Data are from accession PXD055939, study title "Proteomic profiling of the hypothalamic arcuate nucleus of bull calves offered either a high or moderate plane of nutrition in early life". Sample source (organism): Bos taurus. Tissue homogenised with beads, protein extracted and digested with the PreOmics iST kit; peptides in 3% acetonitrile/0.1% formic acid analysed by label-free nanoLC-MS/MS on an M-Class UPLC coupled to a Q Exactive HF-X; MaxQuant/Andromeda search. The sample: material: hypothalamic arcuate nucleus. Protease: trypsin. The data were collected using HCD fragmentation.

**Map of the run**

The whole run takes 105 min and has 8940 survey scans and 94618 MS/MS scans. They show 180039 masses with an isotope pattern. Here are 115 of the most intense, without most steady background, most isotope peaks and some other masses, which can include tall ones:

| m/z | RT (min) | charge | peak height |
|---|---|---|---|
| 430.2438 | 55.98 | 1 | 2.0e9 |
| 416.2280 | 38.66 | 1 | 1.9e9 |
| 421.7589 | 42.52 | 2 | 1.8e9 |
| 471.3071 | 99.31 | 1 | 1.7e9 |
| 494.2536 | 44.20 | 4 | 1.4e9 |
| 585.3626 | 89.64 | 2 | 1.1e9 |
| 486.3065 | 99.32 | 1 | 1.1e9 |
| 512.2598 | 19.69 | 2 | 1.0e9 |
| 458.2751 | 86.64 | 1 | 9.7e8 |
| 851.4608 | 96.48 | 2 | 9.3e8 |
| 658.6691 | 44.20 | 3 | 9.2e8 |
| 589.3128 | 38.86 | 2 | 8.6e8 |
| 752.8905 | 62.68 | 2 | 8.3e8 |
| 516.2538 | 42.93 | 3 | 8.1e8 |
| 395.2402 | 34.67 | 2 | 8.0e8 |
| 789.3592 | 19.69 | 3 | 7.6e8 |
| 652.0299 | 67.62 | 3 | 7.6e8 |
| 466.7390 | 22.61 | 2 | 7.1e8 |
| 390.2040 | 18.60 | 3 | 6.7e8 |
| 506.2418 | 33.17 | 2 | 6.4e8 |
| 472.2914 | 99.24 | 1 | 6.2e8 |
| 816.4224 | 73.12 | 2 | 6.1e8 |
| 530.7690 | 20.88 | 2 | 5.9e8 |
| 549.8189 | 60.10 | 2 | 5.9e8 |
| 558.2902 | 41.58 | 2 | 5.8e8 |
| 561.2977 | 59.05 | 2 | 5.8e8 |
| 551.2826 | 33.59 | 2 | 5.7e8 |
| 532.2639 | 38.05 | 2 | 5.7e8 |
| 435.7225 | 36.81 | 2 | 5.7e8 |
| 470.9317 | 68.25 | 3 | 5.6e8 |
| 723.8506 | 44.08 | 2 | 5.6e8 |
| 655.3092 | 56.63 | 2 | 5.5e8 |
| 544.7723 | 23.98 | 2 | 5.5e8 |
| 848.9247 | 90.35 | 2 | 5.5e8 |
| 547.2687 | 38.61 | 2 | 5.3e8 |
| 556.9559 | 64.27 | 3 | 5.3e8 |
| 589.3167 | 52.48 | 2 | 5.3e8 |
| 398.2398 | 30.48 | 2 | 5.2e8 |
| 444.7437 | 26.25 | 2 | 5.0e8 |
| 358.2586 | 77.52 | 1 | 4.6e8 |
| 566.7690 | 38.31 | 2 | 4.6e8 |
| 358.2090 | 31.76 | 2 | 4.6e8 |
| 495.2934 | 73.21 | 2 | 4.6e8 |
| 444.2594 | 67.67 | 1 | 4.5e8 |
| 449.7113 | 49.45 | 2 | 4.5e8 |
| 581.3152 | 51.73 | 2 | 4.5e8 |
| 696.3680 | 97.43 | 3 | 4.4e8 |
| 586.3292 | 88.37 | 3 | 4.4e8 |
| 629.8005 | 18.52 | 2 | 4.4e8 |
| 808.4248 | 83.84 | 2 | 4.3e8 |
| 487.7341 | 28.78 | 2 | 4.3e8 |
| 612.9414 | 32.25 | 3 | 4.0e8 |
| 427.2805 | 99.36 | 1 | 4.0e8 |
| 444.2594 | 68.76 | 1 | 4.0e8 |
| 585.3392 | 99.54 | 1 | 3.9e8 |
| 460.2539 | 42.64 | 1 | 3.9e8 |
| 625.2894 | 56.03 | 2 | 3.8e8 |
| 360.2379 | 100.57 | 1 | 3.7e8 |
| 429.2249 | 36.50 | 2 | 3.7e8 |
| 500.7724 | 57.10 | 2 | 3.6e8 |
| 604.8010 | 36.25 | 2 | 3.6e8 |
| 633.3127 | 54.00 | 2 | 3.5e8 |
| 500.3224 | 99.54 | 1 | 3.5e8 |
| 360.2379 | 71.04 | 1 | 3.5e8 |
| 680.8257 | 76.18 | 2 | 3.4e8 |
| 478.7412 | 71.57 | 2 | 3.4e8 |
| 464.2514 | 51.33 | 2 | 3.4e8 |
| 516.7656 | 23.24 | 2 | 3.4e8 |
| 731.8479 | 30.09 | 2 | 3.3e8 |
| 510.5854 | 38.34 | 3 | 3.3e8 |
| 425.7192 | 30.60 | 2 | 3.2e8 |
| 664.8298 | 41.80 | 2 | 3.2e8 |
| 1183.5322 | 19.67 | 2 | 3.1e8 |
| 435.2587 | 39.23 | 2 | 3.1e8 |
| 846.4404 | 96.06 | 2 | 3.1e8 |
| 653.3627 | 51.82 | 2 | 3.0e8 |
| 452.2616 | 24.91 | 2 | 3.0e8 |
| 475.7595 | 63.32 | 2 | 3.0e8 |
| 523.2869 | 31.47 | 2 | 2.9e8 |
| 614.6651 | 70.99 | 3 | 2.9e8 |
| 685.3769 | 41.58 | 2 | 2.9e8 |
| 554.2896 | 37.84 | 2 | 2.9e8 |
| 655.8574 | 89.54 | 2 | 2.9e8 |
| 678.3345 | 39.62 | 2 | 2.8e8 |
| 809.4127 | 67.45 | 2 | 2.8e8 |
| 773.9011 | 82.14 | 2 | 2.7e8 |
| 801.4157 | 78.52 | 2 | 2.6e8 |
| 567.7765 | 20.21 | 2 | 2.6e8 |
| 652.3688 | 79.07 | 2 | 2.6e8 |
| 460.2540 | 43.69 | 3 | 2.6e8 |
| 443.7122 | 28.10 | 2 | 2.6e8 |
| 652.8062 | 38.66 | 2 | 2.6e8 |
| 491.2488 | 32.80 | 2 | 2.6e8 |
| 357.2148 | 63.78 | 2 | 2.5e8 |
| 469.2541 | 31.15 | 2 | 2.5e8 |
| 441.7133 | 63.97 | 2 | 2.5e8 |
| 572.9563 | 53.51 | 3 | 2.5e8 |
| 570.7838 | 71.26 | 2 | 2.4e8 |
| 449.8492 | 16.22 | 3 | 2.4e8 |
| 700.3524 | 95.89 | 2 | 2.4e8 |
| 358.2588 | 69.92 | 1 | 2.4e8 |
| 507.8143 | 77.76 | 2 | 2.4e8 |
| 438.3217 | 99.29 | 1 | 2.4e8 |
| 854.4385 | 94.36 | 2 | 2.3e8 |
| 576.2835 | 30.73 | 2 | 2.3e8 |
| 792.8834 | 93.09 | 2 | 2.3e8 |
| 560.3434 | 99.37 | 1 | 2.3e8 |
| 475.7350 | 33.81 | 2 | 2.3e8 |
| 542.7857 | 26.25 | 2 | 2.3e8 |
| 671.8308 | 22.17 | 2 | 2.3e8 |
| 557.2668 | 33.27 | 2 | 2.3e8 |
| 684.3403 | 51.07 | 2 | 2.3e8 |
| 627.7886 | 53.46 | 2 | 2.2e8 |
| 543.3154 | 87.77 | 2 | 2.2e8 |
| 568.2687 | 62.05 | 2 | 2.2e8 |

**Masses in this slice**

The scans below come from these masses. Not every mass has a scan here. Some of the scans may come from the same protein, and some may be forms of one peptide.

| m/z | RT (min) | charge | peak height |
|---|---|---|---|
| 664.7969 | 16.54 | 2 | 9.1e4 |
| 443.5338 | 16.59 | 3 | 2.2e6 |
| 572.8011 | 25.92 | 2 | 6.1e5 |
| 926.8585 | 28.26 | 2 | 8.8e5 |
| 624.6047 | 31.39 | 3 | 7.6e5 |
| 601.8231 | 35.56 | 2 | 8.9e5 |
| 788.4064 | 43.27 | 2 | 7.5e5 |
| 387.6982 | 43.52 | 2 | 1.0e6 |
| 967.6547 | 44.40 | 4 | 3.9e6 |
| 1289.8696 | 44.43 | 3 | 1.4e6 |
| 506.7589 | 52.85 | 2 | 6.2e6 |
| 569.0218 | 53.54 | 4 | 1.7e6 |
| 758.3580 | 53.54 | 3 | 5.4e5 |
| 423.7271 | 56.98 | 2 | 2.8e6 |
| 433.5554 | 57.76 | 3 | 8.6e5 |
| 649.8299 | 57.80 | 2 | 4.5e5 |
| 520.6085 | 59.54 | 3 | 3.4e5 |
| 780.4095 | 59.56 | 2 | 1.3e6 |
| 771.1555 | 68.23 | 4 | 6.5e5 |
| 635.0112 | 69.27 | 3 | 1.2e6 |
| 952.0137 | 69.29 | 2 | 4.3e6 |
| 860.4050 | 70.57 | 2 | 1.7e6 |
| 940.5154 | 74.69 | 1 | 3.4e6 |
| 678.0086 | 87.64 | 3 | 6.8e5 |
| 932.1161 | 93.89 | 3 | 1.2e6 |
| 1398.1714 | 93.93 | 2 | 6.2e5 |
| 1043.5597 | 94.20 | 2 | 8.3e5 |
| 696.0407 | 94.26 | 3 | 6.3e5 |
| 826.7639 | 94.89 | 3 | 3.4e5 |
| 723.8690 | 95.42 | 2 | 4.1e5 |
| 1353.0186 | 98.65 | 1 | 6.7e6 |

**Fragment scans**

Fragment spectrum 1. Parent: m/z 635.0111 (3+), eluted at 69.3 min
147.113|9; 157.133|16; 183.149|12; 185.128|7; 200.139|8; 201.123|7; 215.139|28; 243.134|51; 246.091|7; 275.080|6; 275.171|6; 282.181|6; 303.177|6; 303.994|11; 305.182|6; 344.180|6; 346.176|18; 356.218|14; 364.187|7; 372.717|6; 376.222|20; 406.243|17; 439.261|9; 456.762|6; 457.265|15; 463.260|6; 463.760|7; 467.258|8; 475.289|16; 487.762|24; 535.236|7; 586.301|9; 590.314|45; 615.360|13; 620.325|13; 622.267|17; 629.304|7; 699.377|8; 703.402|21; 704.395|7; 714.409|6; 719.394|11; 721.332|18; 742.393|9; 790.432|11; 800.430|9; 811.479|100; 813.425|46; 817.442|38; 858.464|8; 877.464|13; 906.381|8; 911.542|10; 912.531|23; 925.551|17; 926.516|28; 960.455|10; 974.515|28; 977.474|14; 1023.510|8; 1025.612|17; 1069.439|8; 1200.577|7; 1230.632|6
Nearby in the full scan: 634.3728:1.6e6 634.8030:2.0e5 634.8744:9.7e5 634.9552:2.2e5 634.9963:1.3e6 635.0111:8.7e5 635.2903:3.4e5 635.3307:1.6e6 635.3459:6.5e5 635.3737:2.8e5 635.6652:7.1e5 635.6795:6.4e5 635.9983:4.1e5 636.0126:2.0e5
Identified fragments:
m/z 147.113: y(1) +K
m/z 305.182: y(3) +GT
m/z 620.325: y(6) +TVD
m/z 719.394: y(7) +V
m/z 790.432: y(8) +A
m/z 877.464: y(9) +S
m/z 974.515: y(10) +P
m/z 487.762: y(10)++
m/z 1230.632: y(14)
m/z 201.123: b(2) +VT
m/z 364.187: b(3) +Y
m/z 463.260: b(4) +V
m/z 858.464: b(9)
m/z 346.176: b(3)-H2O
Peptide: VTYVPIAGGAPSAVTVDGTK
ID confidence: confident, 99%
Source protein: Tenascin (TNC, F1MRZ6)
Likely also present: AIYHTLNLC[Carbamidomethyl]NIDVTQK/3 at m/z 635.00, with b(2) 185.128, y(2) 275.171, y(3) 376.222, y(4) 475.289, b(5) 586.301, y(5) 590.314, y(6) 703.402, b(7) 813.425, y(7) 817.442, b(8) 926.516, y(8) 977.474, b(10) 1200.577

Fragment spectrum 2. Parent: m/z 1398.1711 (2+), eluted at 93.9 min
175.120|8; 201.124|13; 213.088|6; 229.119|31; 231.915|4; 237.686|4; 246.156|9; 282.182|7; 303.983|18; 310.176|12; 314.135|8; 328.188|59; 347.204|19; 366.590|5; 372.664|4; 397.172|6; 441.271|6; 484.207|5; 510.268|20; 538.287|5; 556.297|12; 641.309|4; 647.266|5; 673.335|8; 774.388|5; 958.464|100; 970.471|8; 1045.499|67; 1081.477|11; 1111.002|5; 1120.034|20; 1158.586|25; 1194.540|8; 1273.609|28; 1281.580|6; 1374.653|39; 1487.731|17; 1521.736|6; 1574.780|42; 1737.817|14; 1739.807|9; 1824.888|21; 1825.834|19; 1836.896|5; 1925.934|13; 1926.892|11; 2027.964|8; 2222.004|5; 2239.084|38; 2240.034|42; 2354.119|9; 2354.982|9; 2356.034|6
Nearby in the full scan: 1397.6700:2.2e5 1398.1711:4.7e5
Identified fragments:
m/z 175.120: y(1) +R
m/z 246.156: y(2) +A
m/z 347.204: y(3) +T
m/z 510.268: y(4) +Y
m/z 673.335: y(5) +Y
m/z 774.388: y(6) +T
m/z 958.464: y(8) +PS
m/z 1045.499: y(9) +S
m/z 1158.586: y(10) +L
m/z 1273.609: y(11) +D
m/z 1374.653: y(12) +T
m/z 1487.731: y(13) +L
m/z 1574.780: y(14) +S
m/z 1737.817: y(15) +Y
m/z 1824.888: y(16) +S
m/z 1925.934: y(17) +T
m/z 2239.084: y(20) +PDT
m/z 1120.034: y(20)++
m/z 229.119: b(2) +EV
m/z 328.188: b(3) +V
m/z 441.271: b(4) +L
m/z 556.297: b(5) +D
m/z 970.471: b(9)
m/z 1521.736: b(14)
m/z 1836.896: b(17) +DLS
m/z 2222.004: y(20)-NH3
m/z 1111.002: y(20)-H2O++
m/z 310.176: b(3)-H2O
m/z 538.287: b(5)-H2O
m/z 201.124: a(2)
m/z 213.088: int. DP
m/z 314.135: int. PDT
Peptide: EVVLDPDTTSYSLTDLSPSTYYTAR as its M+1 isotope
ID confidence: confident, 99%
Source protein: Tenascin (TNC, F1MRZ6)

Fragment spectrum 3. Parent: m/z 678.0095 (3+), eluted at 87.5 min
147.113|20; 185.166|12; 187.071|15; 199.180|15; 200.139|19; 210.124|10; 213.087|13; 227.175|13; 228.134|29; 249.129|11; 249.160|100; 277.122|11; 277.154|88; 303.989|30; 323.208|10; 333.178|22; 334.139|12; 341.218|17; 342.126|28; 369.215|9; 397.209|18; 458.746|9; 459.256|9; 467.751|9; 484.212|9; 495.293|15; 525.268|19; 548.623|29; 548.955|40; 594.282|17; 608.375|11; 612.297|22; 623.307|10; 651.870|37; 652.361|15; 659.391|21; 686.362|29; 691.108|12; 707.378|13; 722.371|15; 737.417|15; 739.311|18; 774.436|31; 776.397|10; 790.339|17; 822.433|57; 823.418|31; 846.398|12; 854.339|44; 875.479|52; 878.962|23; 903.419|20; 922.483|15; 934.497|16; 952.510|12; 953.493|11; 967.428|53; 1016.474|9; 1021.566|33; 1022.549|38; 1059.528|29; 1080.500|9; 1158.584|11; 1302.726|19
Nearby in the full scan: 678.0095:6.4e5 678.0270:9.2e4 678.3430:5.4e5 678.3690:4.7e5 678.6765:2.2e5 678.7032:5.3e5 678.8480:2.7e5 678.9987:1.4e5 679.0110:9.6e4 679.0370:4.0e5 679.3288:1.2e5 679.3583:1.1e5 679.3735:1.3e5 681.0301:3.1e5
Identified fragments:
m/z 147.113: y(1) +K
m/z 333.178: y(3) +GE
m/z 739.311: y(6) +M[Oxidation]C[Carbamidomethyl]V
m/z 854.339: y(7) +D
m/z 967.428: y(8) +L
m/z 484.212: y(8)++
m/z 1080.500: y(9) +L
m/z 846.398: y(15)++
m/z 228.134: b(2) +QV
m/z 341.218: b(3) +I
m/z 495.293: b(5) +PG
m/z 608.375: b(6) +L
m/z 737.417: b(7) +E
m/z 952.510: b(9) +QS
m/z 790.339: y(7)-CH4SO
m/z 903.419: y(8)-CH4SO
m/z 210.124: b(2)-H2O
m/z 323.208: b(3)-H2O
m/z 934.497: b(9)-H2O
m/z 200.139: a(2)
m/z 397.209: int. PGLE
m/z 525.268: int. PGLEQ
m/z 612.297: int. PGLEQS
Peptide: QVIPGLEQSLLDM[Oxidation]C[Carbamidomethyl]VGEK
ID confidence: confident, 99%
Source protein: Peptidyl-prolyl cis-trans isomerase FKBP11 (FKBP11, Q2YDL5)

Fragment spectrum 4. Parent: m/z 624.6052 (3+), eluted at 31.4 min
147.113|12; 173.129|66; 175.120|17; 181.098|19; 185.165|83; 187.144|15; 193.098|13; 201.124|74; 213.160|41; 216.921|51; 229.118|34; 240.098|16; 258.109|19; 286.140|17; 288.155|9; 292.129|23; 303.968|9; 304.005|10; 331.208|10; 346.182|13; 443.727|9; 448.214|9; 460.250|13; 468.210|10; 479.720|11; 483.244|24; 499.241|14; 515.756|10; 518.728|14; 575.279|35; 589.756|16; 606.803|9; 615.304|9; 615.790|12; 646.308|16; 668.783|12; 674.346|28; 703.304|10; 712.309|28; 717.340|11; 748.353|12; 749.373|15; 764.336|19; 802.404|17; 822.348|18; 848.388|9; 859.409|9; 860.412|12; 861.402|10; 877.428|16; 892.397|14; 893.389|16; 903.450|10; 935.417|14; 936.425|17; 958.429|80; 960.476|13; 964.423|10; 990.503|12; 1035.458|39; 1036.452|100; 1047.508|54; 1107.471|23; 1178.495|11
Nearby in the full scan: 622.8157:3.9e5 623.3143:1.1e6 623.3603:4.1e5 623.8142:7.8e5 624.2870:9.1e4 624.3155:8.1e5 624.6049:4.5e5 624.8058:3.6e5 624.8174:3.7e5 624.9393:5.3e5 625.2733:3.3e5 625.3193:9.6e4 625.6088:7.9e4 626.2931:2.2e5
Identified fragments:
m/z 175.120: y(1) +R
m/z 346.182: y(3) +NG
m/z 483.244: y(4) +H
m/z 646.308: y(5) +Y
m/z 717.340: y(6) +A
m/z 848.388: y(7) +M
m/z 935.417: y(8) +S
m/z 468.210: y(8)++
m/z 1107.471: y(10) +GD
m/z 1178.495: y(11) +A
m/z 589.756: y(11)++
m/z 668.783: y(13)++ +GT
m/z 712.309: y(14)++ +S
m/z 229.118: b(2) +VE
m/z 286.140: b(3) +G
m/z 822.348: b(9)
m/z 703.304: y(14)-H2O++
m/z 201.124: a(2)
m/z 936.425: y(8) M+1
Peptide: VEGYSGTAGDSMAYHNGR
ID confidence: confident, 99%
Source protein: Tenascin (TNC, F1MRZ6)

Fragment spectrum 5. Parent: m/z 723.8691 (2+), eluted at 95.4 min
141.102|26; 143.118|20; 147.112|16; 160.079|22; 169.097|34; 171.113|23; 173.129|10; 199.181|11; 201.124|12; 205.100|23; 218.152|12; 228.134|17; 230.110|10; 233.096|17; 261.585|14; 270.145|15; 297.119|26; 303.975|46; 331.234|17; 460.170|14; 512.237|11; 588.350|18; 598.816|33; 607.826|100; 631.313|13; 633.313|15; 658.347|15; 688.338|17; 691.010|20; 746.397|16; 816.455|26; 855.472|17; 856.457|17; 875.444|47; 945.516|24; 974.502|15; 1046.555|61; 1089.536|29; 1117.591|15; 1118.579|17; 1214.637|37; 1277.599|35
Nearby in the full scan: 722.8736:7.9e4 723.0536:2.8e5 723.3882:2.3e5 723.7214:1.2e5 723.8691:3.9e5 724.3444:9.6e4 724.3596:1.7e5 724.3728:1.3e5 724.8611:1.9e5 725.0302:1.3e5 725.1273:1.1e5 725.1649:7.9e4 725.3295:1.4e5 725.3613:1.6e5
Identified fragments:
m/z 147.112: y(1) +K
m/z 218.152: y(2) +A
m/z 331.234: y(3) +L
m/z 588.350: y(5) +AW
m/z 816.455: y(7) +LD
m/z 945.516: y(8) +E
m/z 1046.555: y(9) +T
m/z 1117.591: y(10) +A
m/z 1214.637: y(11) +P
m/z 607.826: y(11)++
m/z 658.347: y(12)++ +T
m/z 233.096: b(2) +MT
m/z 201.124: y(2)-NH3
m/z 598.816: y(11)-H2O++
m/z 205.100: a(2)
m/z 141.102: int. PA-CO
m/z 169.097: int. PA
m/z 270.145: int. TPA
Peptide: MTPATELDAWLAK
ID confidence: confident, 99%
Source protein: UPF0696 protein C11orf68 homolog (A4IFA8)
Likely also present: VAGMDVELTVEER/2 at m/z 724.36, with b(2) 171.113, b(3) 228.134, y(7) 875.444, y(9) 1089.536, y(11) 1277.599

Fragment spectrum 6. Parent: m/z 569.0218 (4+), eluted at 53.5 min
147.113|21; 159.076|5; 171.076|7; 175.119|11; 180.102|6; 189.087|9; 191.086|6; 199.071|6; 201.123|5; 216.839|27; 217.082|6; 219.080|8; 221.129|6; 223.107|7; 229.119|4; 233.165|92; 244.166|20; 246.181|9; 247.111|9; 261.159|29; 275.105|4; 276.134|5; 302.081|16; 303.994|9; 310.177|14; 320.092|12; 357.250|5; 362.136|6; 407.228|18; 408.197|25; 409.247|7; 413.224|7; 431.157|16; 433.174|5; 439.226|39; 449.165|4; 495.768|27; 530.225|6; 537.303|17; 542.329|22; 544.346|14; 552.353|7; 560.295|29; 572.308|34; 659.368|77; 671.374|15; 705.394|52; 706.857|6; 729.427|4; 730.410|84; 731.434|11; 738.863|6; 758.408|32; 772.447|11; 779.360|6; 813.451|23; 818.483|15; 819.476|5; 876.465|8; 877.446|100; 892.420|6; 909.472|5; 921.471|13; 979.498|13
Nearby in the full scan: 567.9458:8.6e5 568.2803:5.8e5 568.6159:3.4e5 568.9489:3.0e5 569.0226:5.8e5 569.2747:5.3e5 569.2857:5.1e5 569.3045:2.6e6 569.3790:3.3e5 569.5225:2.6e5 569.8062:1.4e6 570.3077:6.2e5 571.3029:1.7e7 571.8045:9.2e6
Identified fragments:
m/z 175.119: y(1) +R
m/z 413.224: y(3) +TH
m/z 560.295: y(4) +F
m/z 659.368: y(5) +V
m/z 772.447: y(6) +I
m/z 572.308: y(9)++ +ENQ
m/z 439.226: y(11)+++ +DG
m/z 217.082: b(2) +ES
m/z 199.071: b(2)-H2O
m/z 189.087: a(2)
Peptide: ESFQEHTVDGENQIVFTHR
ID confidence: probable, 90%
Source protein: Tenascin (TNC, F1MRZ6)
Likely also present: ESYSVYVYK/2 at m/z 569.28, with y(1) 147.113, y(2) 310.177, y(3) 409.247, y(5) 671.374, y(6) 758.408, y(7) 921.471

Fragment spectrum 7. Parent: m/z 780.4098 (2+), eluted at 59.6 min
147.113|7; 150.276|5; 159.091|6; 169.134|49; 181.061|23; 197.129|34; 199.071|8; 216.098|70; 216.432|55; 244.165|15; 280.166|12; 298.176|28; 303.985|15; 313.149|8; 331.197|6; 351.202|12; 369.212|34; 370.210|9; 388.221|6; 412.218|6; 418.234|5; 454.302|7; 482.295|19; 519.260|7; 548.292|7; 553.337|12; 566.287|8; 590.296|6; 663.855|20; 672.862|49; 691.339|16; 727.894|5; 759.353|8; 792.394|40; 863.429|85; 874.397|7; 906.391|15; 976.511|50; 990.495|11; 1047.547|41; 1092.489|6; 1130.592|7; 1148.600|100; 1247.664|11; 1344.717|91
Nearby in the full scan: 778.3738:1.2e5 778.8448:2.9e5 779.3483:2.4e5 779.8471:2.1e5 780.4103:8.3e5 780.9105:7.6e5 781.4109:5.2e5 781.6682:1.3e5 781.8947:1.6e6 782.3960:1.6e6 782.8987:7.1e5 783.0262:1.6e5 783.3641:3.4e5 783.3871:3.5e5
Identified fragments:
m/z 147.113: y(1) +K
m/z 244.165: y(2) +P
m/z 331.197: y(3) +S
m/z 388.221: y(4) +G
m/z 519.260: y(5) +M
m/z 590.296: y(6) +A
m/z 691.339: y(7) +T
m/z 792.394: y(8) +T
m/z 863.429: y(9) +A
m/z 976.511: y(10) +I
m/z 1047.547: y(11) +A
m/z 1148.600: y(12) +T
m/z 1247.664: y(13) +V
m/z 1344.717: y(14) +P
m/z 672.862: y(14)++
m/z 216.098: b(2) +SQ
m/z 313.149: b(3) +P
m/z 412.218: b(4) +V
m/z 370.210: y(4)-H2O
m/z 1130.592: y(12)-H2O
m/z 663.855: y(14)-H2O++
m/z 199.071: b(2)-NH3
m/z 566.287: b(6)-H2O
m/z 169.134: int. PV-CO
m/z 197.129: int. PV
m/z 280.166: int. PVT-H2O
m/z 298.176: int. PVT
m/z 369.212: int. PVTA
m/z 482.295: int. PVTAI
m/z 553.337: int. PVTAIA
Peptide: SQPVTAIATTAMGSPK
ID confidence: confident, 99%
Source protein: Tenascin (TNC, F1MRZ6)

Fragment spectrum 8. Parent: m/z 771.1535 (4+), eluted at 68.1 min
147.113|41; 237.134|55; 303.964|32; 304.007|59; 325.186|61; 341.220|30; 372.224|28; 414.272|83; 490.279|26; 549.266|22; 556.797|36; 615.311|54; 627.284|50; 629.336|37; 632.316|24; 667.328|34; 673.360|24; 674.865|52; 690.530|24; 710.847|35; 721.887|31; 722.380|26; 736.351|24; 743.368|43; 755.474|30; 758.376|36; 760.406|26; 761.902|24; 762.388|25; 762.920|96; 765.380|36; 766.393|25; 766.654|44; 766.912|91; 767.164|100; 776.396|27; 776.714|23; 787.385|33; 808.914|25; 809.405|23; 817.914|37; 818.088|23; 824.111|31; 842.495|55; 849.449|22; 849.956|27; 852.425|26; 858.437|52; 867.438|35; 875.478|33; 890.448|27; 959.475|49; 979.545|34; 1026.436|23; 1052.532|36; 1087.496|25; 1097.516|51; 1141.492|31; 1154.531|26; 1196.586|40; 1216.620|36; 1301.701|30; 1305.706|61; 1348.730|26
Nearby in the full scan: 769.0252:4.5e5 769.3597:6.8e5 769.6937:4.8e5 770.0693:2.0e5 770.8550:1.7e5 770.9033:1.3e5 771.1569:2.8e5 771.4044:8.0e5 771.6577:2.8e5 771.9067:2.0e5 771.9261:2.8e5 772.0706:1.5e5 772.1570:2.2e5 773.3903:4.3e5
Identified fragments:
m/z 147.113: y(1) +K
m/z 414.272: y(4) +PGL
m/z 755.474: y(7) +VEI
m/z 842.495: y(8) +S
m/z 979.545: y(9) +H
m/z 490.279: y(9)++
m/z 1348.730: y(13)
m/z 674.865: y(13)++
m/z 629.336: y(18)+++
m/z 615.311: b(5)
m/z 743.368: b(6) +Q
m/z 1097.516: b(9) +PQE
m/z 549.266: b(9)++
m/z 1196.586: b(10) +V
m/z 667.328: b(11)++ +H
m/z 710.847: b(12)++ +S
m/z 817.914: b(14)++ +LT
m/z 867.438: b(15)++ +V
m/z 776.396: b(21)+++
m/z 809.405: b(22)+++ +V
m/z 852.425: b(23)+++ +E
m/z 758.376: b(13)-H2O++
m/z 808.914: b(14)-H2O++
m/z 858.437: b(15)-H2O++
m/z 766.654: prec-H2O++++
m/z 766.912: prec-NH3++++
m/z 237.134: int. VH
m/z 767.164: prec-NH3++++ M+1
Peptide: IRETDQPQEVHSLTVPGSQHSVEIPGLK
ID confidence: confident, 99%
Source protein: Tenascin (TNC, F1MRZ6)

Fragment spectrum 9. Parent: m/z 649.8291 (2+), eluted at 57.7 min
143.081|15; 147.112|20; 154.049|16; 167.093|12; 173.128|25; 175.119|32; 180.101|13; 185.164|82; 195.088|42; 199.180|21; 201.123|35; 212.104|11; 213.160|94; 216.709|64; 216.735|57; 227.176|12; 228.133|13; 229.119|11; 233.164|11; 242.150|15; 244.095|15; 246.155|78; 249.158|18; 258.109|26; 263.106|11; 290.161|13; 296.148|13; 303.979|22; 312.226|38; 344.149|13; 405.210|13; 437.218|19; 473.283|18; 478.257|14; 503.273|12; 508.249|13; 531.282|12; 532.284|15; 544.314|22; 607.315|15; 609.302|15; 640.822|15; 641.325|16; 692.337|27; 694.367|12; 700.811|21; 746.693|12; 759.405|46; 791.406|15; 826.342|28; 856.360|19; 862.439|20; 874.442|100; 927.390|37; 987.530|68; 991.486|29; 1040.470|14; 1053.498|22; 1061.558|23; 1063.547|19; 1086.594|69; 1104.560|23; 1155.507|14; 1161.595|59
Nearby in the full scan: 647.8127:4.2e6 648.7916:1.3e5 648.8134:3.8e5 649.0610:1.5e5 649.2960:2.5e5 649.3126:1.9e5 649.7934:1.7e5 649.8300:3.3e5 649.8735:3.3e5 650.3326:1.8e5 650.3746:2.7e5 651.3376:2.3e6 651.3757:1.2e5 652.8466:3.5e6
Identified fragments:
m/z 175.119: y(1) +R
m/z 246.155: y(2) +A
m/z 692.337: y(6)
m/z 791.406: y(7) +V
m/z 862.439: y(8) +A
m/z 991.486: y(9) +E
m/z 1104.560: y(10) +L
m/z 1161.595: y(11) +G
m/z 195.088: b(2) +HG
m/z 437.218: b(4) +LE
m/z 508.249: b(5) +A
m/z 607.315: b(6) +V
m/z 1053.498: b(10)
m/z 290.161: b(3)-H2O
m/z 167.093: a(2)
m/z 640.822: prec-H2O++
m/z 641.325: prec-NH3++
Peptide: HGLEAVSIMDAR
ID confidence: confident, 99%
Source protein: Valine--tRNA ligase (VARS1, E1BLV6)
Likely also present: LVVLDSQAGQIR/2 at m/z 649.88, with b(2) 213.160, b(3) 312.226, y(4) 473.283, y(7) 759.405, y(10) 1086.594

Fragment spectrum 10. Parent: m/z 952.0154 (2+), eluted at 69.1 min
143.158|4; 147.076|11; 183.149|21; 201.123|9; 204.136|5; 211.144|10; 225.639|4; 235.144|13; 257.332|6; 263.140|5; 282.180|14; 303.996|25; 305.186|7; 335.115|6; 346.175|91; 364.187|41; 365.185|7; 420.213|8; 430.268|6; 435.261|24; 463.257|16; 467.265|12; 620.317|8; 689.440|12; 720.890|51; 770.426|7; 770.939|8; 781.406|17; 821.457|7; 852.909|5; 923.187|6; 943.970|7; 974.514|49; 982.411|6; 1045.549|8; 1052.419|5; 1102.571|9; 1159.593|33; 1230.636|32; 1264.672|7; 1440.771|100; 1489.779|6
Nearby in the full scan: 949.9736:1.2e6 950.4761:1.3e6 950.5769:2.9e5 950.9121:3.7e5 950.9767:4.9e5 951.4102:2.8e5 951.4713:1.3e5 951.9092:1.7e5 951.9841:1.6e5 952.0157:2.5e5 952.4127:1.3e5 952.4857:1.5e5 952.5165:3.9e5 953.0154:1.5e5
Same neutral mass as scan 1, at another charge and at about the same time. Recurring here: that scan's b(2), b(3), b(4), y(3), y(6), y(10) and y(14).
Identified fragments:
m/z 305.186: y(3) +GTK
m/z 420.213: y(4) +D
m/z 620.317: y(6) +TV
m/z 974.514: y(10)
m/z 1045.549: y(11) +A
m/z 1102.571: y(12) +G
m/z 1159.593: y(13) +G
m/z 1230.636: y(14) +A
m/z 1440.771: y(16) +PI
m/z 720.890: y(16)++
m/z 770.426: y(17)++ +V
m/z 201.123: b(2) +VT
m/z 364.187: b(3) +Y
m/z 463.257: b(4) +V
m/z 346.175: b(3)-H2O
m/z 435.261: a(4)
m/z 183.149: int. PI-CO
m/z 211.144: int. PI
m/z 235.144: int. YV-CO
m/z 263.140: int. YV
m/z 282.180: int. PIA
m/z 467.265: int. PIAGGA
Peptide: VTYVPIAGGAPSAVTVDGTK
ID confidence: confident, 99%
Source protein: Tenascin (TNC, F1MRZ6)

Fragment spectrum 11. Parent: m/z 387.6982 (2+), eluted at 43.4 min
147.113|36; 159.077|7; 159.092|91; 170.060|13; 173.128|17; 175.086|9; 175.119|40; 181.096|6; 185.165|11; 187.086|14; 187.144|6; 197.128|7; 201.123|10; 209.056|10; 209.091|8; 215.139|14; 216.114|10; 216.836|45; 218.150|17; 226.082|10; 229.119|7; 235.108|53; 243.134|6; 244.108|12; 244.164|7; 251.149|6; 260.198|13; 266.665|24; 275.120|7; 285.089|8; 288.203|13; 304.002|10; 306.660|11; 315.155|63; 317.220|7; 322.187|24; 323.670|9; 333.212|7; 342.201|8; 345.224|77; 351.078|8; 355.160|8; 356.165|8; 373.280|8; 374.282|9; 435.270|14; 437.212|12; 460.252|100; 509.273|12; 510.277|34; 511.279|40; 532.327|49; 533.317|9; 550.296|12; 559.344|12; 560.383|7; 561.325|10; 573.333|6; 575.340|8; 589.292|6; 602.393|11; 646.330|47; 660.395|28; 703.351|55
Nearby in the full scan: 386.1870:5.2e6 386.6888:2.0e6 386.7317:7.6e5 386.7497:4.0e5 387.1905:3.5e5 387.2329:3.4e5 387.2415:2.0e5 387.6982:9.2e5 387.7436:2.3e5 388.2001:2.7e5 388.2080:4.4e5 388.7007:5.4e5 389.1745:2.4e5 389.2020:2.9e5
Identified fragments:
m/z 175.119: y(1) +R
m/z 288.203: y(2) +L
m/z 345.224: y(3) +G
m/z 460.252: y(4) +D
m/z 646.330: y(5) +W
m/z 323.670: y(5)++
m/z 703.351: y(6) +G
m/z 315.155: y(5)-NH3++
m/z 159.092: W immonium
Peptide: AGWDGLR
ID confidence: confident, 99%
Source protein: Tenascin (TNC, F1MRZ6)

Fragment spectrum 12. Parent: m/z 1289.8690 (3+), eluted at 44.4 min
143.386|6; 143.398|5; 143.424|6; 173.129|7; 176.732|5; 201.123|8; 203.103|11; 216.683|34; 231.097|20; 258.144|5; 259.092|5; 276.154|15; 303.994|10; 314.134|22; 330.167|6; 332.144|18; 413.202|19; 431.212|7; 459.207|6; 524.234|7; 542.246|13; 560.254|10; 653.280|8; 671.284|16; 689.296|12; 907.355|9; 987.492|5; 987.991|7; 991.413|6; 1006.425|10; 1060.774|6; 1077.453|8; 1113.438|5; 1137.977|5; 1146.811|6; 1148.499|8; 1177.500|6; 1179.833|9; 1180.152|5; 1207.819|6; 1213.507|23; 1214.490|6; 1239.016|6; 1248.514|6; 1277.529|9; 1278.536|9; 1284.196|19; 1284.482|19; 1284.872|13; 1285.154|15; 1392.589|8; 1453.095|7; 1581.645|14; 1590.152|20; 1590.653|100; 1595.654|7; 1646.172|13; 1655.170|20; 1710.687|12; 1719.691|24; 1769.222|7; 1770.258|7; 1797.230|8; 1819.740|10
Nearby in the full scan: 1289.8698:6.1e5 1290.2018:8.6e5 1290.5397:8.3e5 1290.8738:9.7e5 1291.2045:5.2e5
Identified fragments:
m/z 276.154: y(2) +EK
m/z 907.355: y(7)
m/z 1006.425: y(8) +V
m/z 1077.453: y(9) +A
m/z 1148.499: y(10) +A
m/z 1277.529: y(11) +E
m/z 1590.152: y(28)++
m/z 231.097: b(2) +TE
m/z 332.144: b(3) +T
m/z 431.212: b(4) +V
m/z 560.254: b(5) +E
m/z 689.296: b(6) +E
m/z 258.144: y(2)-H2O
m/z 1239.016: y(22)-H2O++
m/z 1581.645: y(28)-NH3++
m/z 1646.172: y(29)-NH3++
m/z 1710.687: y(30)-NH3++
m/z 314.134: b(3)-H2O
m/z 413.202: b(4)-H2O
m/z 542.246: b(5)-H2O
m/z 671.284: b(6)-H2O
m/z 203.103: a(2)
m/z 1284.196: prec-NH3+++
m/z 330.167: int. ETV
m/z 459.207: int. ETVE
m/z 1278.536: y(11) M+1
Peptide: TETVEEPAEEEEAAKEDKEESDDEAAVEEEEDEK
ID confidence: probable, 90%
Source protein: Endoplasmin (HSP90B1, Q95M18)

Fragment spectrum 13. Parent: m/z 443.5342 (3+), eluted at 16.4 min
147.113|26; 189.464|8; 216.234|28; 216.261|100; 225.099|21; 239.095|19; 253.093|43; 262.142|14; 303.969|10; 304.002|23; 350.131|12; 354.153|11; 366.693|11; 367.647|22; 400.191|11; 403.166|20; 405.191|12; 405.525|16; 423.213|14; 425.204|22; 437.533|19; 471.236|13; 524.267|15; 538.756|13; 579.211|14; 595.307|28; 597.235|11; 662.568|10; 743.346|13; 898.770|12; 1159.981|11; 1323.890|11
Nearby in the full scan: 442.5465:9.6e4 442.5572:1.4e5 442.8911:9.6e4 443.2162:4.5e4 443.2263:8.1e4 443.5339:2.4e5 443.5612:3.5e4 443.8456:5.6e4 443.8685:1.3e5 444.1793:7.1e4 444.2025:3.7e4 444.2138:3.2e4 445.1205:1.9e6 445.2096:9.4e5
Identified fragments:
m/z 147.113: y(1) +K
m/z 262.142: y(2) +D
m/z 425.204: y(3) +Y
m/z 524.267: y(4) +V
m/z 595.307: y(5) +A
m/z 366.693: y(6)++ +H
m/z 538.756: y(10)++
m/z 405.191: y(11)+++ +H
m/z 253.093: b(2) +DH
m/z 367.647: b(7)++
m/z 403.166: b(8)++ +A
m/z 579.211: b(6)-H2O
m/z 225.099: a(2)
m/z 437.533: prec-H2O+++
m/z 471.236: int. HAVY
m/z 405.525: y(11)+++ M+1
Peptide: DHGESAHAVYDK
ID confidence: confident, 99%
Source protein: Tenascin (TNC, F1MRZ6)

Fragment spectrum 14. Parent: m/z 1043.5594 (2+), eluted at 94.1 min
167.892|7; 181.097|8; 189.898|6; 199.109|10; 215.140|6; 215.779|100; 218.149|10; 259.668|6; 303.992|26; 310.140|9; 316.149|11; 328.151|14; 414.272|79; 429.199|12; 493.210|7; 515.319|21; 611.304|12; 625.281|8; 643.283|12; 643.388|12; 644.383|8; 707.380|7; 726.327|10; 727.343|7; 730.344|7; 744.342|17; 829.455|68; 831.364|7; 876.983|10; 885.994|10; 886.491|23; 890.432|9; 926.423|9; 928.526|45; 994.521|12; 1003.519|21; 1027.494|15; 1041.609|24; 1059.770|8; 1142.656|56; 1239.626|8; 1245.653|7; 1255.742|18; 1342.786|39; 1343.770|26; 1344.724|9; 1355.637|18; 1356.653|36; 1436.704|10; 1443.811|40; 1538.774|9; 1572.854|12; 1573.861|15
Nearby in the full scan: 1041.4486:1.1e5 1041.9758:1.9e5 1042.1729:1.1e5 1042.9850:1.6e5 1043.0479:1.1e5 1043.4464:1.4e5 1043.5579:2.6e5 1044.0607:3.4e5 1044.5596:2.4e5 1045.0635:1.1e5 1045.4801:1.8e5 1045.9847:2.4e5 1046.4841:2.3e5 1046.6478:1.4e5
Identified fragments:
m/z 218.149: y(2) +AK
m/z 414.272: y(4) +PV
m/z 515.319: y(5) +T
m/z 643.388: y(6) +Q
m/z 829.455: y(7) +W
m/z 928.526: y(8) +V
m/z 1041.609: y(9) +L
m/z 1142.656: y(10) +T
m/z 1255.742: y(11) +L
m/z 1342.786: y(12) +S
m/z 1443.811: y(13) +T
m/z 1572.854: y(14) +E
m/z 885.994: y(16)++ +PT
m/z 316.149: b(3) +ISD
m/z 643.283: b(6) +PTE
m/z 744.342: b(7) +T
m/z 831.364: b(8) +S
m/z 876.983: y(16)-H2O++
m/z 625.281: b(6)-H2O
m/z 726.327: b(7)-H2O
m/z 1027.494: b(10)-H2O
m/z 1239.626: b(12)-H2O
m/z 181.097: int. PT-H2O
m/z 199.109: int. PT
m/z 215.140: int. LT
m/z 310.140: int. PTE-H2O
m/z 328.151: int. PTE
m/z 429.199: int. PTET
m/z 1573.861: y(14) M+1
Peptide: ISDPTETSLTLVWQTPVAK
ID confidence: confident, 99%
Source protein: Tenascin (TNC, F1MRZ6)

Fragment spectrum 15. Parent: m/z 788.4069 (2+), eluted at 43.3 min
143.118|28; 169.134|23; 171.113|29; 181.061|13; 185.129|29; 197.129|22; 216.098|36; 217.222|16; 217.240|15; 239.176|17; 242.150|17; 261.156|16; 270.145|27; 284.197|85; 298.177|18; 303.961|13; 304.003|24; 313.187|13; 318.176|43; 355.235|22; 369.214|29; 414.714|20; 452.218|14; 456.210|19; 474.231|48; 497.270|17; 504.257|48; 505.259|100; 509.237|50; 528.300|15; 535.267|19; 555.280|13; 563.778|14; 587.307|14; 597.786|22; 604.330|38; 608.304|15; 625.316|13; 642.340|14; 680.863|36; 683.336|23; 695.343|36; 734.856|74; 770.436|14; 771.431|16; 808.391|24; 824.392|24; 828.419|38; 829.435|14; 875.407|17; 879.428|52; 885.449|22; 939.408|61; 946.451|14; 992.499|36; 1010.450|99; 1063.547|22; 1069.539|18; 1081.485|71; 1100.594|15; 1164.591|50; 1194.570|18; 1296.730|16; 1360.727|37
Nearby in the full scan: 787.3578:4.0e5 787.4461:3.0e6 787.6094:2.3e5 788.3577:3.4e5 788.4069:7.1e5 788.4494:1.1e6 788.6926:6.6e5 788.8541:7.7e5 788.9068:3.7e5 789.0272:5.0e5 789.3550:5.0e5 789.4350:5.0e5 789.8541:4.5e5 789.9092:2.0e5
Compared with scan 7, the neutral mass is about 15.99 Da heavier. Recurring here: scan 7's b(2). Shifted by that mass: that scan's y(8) to 808.391, y(9) to 879.428, y(10) to 992.499, y(11) to 1063.547, y(12) to 1164.591.
Identified fragments:
m/z 808.391: y(8)
m/z 879.428: y(9) +A
m/z 992.499: y(10) +I
m/z 1063.547: y(11) +A
m/z 1164.591: y(12) +T
m/z 1360.727: y(14) +PV
m/z 680.863: y(14)++
m/z 216.098: b(2) +SQ
m/z 313.187: y(3)-H2O
m/z 1100.594: y(12)-CH4SO
Peptide: SQPVTAIATTAM[Oxidation]GSPK
ID confidence: probable, 90%
Source protein: Tenascin (TNC, F1MRZ6)

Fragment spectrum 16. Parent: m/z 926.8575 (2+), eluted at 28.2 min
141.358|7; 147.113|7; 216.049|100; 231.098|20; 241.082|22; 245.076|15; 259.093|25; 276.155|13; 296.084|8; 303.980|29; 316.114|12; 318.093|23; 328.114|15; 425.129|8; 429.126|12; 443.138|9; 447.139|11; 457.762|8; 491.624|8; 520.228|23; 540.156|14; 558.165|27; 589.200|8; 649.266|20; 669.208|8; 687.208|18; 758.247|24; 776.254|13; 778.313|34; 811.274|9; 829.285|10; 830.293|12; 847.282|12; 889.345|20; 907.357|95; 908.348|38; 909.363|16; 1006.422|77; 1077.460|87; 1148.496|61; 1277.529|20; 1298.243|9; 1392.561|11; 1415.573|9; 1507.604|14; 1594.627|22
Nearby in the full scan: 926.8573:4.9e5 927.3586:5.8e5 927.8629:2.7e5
Against scan 12, the neutral mass is about 2014.88 Da lighter. Shared peaks include that scan's y(2), y(7), y(8), y(9), y(10) and y(11).
Identified fragments:
m/z 147.113: y(1) +K
m/z 276.155: y(2) +E
m/z 520.228: y(4) +ED
m/z 649.266: y(5) +E
m/z 778.313: y(6) +E
m/z 907.357: y(7) +E
m/z 1006.422: y(8) +V
m/z 1077.460: y(9) +A
m/z 1148.496: y(10) +A
m/z 1277.529: y(11) +E
m/z 1392.561: y(12) +D
m/z 1507.604: y(13) +D
m/z 1594.627: y(14) +S
m/z 259.093: b(2) +EE
m/z 776.254: b(7)
m/z 847.282: b(8) +A
m/z 889.345: y(7)-H2O
m/z 241.082: b(2)-H2O
m/z 328.114: b(3)-H2O
m/z 443.138: b(4)-H2O
m/z 558.165: b(5)-H2O
m/z 687.208: b(6)-H2O
m/z 758.247: b(7)-H2O
m/z 829.285: b(8)-H2O
m/z 231.098: a(2)
m/z 245.076: int. DE
m/z 316.114: int. DEA
m/z 318.093: int. SDD
m/z 447.139: int. ESDD
Peptide: EESDDEAAVEEEEDEK
ID confidence: confident, 99%
Source protein: Endoplasmin (HSP90B1, Q95M18)

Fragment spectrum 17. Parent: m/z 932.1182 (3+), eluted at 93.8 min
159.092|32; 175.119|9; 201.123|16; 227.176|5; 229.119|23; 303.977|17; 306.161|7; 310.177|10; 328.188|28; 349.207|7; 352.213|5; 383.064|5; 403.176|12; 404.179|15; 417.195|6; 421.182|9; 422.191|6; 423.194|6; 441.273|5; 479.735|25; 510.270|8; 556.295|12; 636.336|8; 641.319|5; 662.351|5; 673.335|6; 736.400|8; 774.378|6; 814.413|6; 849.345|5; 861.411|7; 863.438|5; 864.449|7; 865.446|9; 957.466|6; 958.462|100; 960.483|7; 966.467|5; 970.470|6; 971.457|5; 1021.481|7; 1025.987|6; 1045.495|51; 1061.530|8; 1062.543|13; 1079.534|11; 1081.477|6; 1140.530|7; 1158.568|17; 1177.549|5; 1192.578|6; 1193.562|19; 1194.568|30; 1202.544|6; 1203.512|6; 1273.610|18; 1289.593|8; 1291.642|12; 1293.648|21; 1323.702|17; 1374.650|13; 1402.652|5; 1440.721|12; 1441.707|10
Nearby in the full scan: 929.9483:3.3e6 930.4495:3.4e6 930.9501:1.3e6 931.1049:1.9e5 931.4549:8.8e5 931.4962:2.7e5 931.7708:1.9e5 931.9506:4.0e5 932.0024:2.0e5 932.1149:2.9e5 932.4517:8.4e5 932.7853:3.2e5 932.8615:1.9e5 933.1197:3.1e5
Identified fragments:
m/z 175.119: y(1) +R
m/z 510.270: y(4) +YTA
m/z 673.335: y(5) +Y
m/z 774.378: y(6) +T
m/z 861.411: y(7) +S
m/z 958.462: y(8) +P
m/z 479.735: y(8)++
m/z 1045.495: y(9) +S
m/z 1158.568: y(10) +L
m/z 1273.610: y(11) +D
m/z 1374.650: y(12) +T
m/z 1177.549: y(21)++
m/z 229.119: b(2) +EV
m/z 328.188: b(3) +V
m/z 441.273: b(4) +L
m/z 556.295: b(5) +D
m/z 970.470: b(9)
m/z 310.177: b(3)-H2O
m/z 1202.544: b(11)-H2O
m/z 1289.593: b(12)-H2O
m/z 1402.652: b(13)-H2O
m/z 201.123: a(2)
m/z 417.195: int. SLTD
Peptide: EVVLDPDTTSYSLTDLSPSTYYTAR
ID confidence: confident, 99%
Source protein: Tenascin (TNC, F1MRZ6)

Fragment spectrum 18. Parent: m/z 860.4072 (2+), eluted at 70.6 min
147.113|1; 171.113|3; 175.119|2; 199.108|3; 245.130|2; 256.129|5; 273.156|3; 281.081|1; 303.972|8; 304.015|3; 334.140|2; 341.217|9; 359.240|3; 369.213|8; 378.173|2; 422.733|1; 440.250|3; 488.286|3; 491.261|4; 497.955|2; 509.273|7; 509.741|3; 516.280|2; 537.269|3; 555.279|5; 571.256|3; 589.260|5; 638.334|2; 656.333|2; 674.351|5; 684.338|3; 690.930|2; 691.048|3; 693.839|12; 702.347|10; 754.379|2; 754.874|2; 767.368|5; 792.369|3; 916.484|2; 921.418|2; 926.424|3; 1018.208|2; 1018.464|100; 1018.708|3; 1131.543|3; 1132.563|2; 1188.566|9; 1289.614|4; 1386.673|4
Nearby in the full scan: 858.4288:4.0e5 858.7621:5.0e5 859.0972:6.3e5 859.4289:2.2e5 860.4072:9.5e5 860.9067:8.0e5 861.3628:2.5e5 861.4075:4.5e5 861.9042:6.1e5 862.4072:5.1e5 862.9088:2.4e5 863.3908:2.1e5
Identified fragments:
m/z 175.119: y(1) +R
m/z 359.240: y(3) +AL
m/z 792.369: y(7)
m/z 921.418: y(8) +E
m/z 1018.464: y(9) +P
m/z 509.741: y(9)++
m/z 1131.543: y(10) +I
m/z 1188.566: y(11) +G
m/z 1289.614: y(12) +T
m/z 1386.673: y(13) +P
m/z 693.839: y(13)++
m/z 767.368: y(14)++ +F
m/z 334.140: b(3) +ADF
m/z 589.260: b(6) +PTG
m/z 702.347: b(7) +I
m/z 571.256: b(6)-H2O
m/z 684.338: b(7)-H2O
m/z 674.351: a(7)
m/z 171.113: int. GI
m/z 199.108: int. PT
m/z 245.130: int. FP
m/z 256.129: int. PTG
m/z 369.213: int. PTGI
Peptide: ADFPTGIPEC[Carbamidomethyl]GTDALR
ID confidence: confident, 99%
Source protein: Valine--tRNA ligase (VARS1, E1BLV6)

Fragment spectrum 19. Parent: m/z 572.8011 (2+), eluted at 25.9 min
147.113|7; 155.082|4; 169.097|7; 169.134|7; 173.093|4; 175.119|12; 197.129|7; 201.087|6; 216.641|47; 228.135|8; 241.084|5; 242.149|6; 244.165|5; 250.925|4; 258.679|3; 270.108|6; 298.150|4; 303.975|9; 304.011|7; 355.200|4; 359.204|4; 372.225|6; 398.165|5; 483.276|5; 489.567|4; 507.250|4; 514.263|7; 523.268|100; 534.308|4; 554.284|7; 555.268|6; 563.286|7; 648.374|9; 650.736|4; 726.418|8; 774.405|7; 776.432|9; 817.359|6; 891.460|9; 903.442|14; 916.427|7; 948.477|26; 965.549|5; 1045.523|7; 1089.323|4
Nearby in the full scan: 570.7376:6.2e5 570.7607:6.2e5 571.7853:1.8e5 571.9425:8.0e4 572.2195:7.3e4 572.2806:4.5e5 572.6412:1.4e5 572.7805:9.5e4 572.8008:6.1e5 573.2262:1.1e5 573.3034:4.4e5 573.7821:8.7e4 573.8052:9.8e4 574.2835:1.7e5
Identified fragments:
m/z 175.119: y(1) +R
m/z 648.374: y(6)
m/z 776.432: y(7) +Q
m/z 891.460: y(8) +D
m/z 948.477: y(9) +G
m/z 1045.523: y(10) +P
m/z 523.268: y(10)++
m/z 197.129: b(2) +VP
m/z 372.225: y(3)-NH3
m/z 514.263: y(10)-H2O++
m/z 169.134: a(2)
m/z 155.082: int. PG
m/z 173.093: int. AT
m/z 270.108: int. PGD
m/z 398.165: int. PGDQ
Peptide: VPGDQTSATIR
ID confidence: confident, 99%
Source protein: Tenascin (TNC, F1MRZ6)

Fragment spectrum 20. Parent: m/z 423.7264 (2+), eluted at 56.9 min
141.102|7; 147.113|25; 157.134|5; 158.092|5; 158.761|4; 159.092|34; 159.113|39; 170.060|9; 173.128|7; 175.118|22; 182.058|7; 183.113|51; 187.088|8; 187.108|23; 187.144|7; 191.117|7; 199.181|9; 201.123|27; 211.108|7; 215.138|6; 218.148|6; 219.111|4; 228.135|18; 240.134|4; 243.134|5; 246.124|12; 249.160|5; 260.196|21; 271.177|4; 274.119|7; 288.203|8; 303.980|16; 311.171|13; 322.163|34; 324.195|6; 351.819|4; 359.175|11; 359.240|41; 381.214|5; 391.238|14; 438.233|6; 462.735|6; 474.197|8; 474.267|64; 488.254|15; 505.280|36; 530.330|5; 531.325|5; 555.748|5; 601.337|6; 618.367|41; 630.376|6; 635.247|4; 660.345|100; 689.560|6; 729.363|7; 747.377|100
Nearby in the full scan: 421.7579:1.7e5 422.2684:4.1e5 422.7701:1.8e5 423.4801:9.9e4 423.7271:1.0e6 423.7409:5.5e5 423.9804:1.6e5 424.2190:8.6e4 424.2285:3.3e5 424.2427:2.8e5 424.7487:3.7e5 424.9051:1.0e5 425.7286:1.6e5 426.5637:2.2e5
Identified fragments:
m/z 175.118: y(1) +R
m/z 288.203: y(2) +L
m/z 359.240: y(3) +A
m/z 474.267: y(4) +D
m/z 660.345: y(5) +W
m/z 747.377: y(6) +S
m/z 187.108: b(2) +VS
m/z 158.092: y(1)-NH3
m/z 271.177: y(2)-NH3
m/z 322.163: y(5)-NH3++
m/z 729.363: y(6)-H2O
m/z 159.113: a(2)
m/z 246.124: int. SW-CO
m/z 274.119: int. SW
m/z 159.092: W immonium
Peptide: VSWDALR
ID confidence: confident, 99%
Source protein: Tenascin (TNC, F1MRZ6)

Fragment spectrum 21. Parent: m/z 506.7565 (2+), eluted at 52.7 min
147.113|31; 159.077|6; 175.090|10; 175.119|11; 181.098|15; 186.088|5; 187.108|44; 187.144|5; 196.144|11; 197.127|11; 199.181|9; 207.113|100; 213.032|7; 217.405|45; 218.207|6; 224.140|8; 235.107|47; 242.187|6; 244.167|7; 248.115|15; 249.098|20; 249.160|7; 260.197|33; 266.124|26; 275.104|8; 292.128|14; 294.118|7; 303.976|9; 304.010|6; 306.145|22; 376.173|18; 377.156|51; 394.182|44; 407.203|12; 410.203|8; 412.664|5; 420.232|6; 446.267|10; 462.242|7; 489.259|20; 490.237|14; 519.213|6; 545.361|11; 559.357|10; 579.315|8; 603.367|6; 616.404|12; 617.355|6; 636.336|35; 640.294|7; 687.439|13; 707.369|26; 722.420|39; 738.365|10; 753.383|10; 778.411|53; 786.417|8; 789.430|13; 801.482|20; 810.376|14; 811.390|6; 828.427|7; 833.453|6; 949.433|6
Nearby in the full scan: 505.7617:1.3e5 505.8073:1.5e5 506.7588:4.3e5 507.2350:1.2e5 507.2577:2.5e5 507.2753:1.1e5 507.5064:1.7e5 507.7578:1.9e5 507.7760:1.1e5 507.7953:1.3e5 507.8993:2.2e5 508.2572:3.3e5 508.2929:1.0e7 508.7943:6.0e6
Identified fragments:
m/z 147.113: y(1) +K
m/z 260.197: y(2) +L
m/z 579.315: y(5) +FGD
m/z 636.336: y(6) +G
m/z 707.369: y(7) +A
m/z 778.411: y(8) +A
m/z 235.107: b(2) +AY
m/z 306.145: b(3) +A
m/z 242.187: y(2)-H2O
m/z 207.113: a(2)
Peptide: AYAAGFGDLK
ID confidence: confident, 99%
Source protein: Tenascin (TNC, F1MRZ6)

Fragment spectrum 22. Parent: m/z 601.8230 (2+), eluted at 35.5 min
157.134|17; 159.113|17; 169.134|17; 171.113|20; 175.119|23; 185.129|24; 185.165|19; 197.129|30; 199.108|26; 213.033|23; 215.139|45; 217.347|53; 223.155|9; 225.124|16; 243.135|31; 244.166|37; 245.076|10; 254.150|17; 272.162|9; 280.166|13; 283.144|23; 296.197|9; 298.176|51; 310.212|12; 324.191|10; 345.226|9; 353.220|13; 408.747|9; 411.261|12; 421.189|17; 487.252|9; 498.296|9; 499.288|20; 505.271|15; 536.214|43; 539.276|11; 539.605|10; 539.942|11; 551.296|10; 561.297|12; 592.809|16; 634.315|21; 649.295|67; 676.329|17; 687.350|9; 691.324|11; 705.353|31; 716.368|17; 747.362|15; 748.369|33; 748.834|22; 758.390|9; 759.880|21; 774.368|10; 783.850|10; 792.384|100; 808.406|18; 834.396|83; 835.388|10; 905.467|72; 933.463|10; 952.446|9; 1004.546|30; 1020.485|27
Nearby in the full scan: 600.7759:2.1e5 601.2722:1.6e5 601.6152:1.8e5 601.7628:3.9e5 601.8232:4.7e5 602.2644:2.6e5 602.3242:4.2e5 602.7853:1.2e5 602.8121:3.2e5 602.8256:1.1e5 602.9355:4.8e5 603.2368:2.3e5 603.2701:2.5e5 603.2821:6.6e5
Identified fragments:
m/z 175.119: y(1) +R
m/z 505.271: y(5)
m/z 634.315: y(6) +E
m/z 705.353: y(7) +A
m/z 792.384: y(8) +S
m/z 905.467: y(9) +L
m/z 1004.546: y(10) +V
m/z 551.296: y(11)++ +P
m/z 199.108: b(2) +TP
m/z 298.176: b(3) +V
m/z 411.261: b(4) +L
m/z 498.296: b(5) +S
m/z 687.350: y(7)-H2O
m/z 774.368: y(8)-H2O
m/z 280.166: b(3)-H2O
m/z 171.113: a(2)
m/z 592.809: prec-H2O++
m/z 310.212: int. PVL
Peptide: TPVLSAEASTAR
ID confidence: confident, 99%
Source protein: Tenascin (TNC, F1MRZ6)
Likely also present: LASVSADTDVAR/2 at m/z 602.81, with b(2) 185.129, b(3) 272.162, y(3) 345.226, y(5) 561.297, y(6) 676.329, y(7) 747.362, y(8) 834.396, y(9) 933.463

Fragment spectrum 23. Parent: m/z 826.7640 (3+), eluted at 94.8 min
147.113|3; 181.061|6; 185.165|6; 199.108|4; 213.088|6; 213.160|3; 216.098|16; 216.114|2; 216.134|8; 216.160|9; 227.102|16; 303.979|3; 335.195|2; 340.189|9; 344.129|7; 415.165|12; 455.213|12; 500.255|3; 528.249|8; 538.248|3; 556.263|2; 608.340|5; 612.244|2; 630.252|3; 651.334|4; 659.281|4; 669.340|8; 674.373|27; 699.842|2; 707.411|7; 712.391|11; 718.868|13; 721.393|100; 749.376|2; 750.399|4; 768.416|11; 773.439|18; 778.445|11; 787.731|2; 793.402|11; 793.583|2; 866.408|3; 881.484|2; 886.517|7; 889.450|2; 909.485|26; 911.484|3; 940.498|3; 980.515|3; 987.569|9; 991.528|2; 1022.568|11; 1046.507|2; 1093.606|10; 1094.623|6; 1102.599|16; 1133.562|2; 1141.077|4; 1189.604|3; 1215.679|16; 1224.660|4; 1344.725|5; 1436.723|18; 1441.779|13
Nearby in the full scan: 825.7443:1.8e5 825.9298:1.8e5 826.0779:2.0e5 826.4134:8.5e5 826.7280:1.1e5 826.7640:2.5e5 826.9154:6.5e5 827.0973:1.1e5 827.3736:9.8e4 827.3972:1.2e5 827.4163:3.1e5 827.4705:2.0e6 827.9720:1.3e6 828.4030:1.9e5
Identified fragments:
m/z 980.515: y(8)
m/z 940.498: y(16)++
m/z 1141.077: y(20)++
m/z 1189.604: y(21)++ +P
m/z 793.402: y(21)+++
m/z 749.376: b(14)++
Peptide: VPGDQTSATIRELEPGVEYFIR as its M+1 isotope
ID confidence: possible, 60%
Source protein: Tenascin (TNC, F1MRZ6), if the peptide is right

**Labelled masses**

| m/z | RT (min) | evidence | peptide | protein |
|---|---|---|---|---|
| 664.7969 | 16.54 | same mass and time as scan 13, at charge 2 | DHGESAHAVYDK | TNC |
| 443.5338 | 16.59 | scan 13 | DHGESAHAVYDK | TNC |
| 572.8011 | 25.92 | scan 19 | VPGDQTSATIR | TNC |
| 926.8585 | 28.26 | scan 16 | EESDDEAAVEEEEDEK | HSP90B1 |
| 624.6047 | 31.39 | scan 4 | VEGYSGTAGDSMAYHNGR | TNC |
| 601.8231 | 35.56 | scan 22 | TPVLSAEASTAR | TNC |
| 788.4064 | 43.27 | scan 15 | SQPVTAIATTAM[Oxidation]GSPK | TNC |
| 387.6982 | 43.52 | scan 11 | AGWDGLR | TNC |
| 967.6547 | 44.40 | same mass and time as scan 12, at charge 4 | TETVEEPAEEEEAAKEDKEESDDEAAVEEEEDEK | HSP90B1 |
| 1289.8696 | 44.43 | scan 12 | TETVEEPAEEEEAAKEDKEESDDEAAVEEEEDEK | HSP90B1 |
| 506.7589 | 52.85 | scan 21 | AYAAGFGDLK | TNC |
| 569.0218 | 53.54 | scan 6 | ESFQEHTVDGENQIVFTHR | TNC |
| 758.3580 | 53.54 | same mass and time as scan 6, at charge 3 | ESFQEHTVDGENQIVFTHR | TNC |
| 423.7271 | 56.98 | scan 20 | VSWDALR | TNC |
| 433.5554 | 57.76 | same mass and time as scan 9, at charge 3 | HGLEAVSIMDAR | VARS1 |
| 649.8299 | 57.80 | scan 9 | HGLEAVSIMDAR | VARS1 |
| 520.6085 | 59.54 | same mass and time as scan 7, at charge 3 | SQPVTAIATTAMGSPK | TNC |
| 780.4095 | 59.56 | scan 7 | SQPVTAIATTAMGSPK | TNC |
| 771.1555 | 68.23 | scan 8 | IRETDQPQEVHSLTVPGSQHSVEIPGLK | TNC |
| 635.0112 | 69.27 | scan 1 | VTYVPIAGGAPSAVTVDGTK | TNC |
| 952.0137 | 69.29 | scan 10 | VTYVPIAGGAPSAVTVDGTK | TNC |
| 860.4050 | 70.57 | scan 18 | ADFPTGIPEC[Carbamidomethyl]GTDALR | VARS1 |
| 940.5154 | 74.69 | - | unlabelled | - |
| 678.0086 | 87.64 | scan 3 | QVIPGLEQSLLDM[Oxidation]C[Carbamidomethyl]VGEK | FKBP11 |
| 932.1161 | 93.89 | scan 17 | EVVLDPDTTSYSLTDLSPSTYYTAR | TNC |
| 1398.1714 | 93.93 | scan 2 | EVVLDPDTTSYSLTDLSPSTYYTAR as its M+1 isotope | TNC |
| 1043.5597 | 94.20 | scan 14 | ISDPTETSLTLVWQTPVAK | TNC |
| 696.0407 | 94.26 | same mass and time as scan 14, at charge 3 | ISDPTETSLTLVWQTPVAK | TNC |
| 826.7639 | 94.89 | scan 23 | VPGDQTSATIRELEPGVEYFIR as its M+1 isotope (uncertain) | TNC, if the peptide is right |
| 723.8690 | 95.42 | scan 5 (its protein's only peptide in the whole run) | MTPATELDAWLAK | UPF0696 protein C11orf68 homolog (A4IFA8) (rests on one peptide) |
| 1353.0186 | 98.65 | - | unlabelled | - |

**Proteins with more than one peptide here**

- Scans 1, 2, 4, 6, 7, 8, 10, 11, 13, 14, 15, 17, 19, 20, 21 and 22: 13 peptides of Tenascin (TNC, F1MRZ6). These scans cover residues 85-103, 670-680, 993-1011, 1085-1091, 1267-1273, 1290-1317, 1426-1437, 1882-1897, 1925-1944, 2113-2137, 2225-2234, 2261-2272 and 2286-2303 of its 2384 residues. Scan 23 may belong here too.
- Scans 9 and 18: 2 peptides of Valine--tRNA ligase (VARS1, E1BLV6). These scans cover residues 608-619 and 909-924 of its 1265 residues.
- Scans 12 and 16: 2 peptides of Endoplasmin (HSP90B1, Q95M18). These scans cover residues 286-319 of its 804 residues.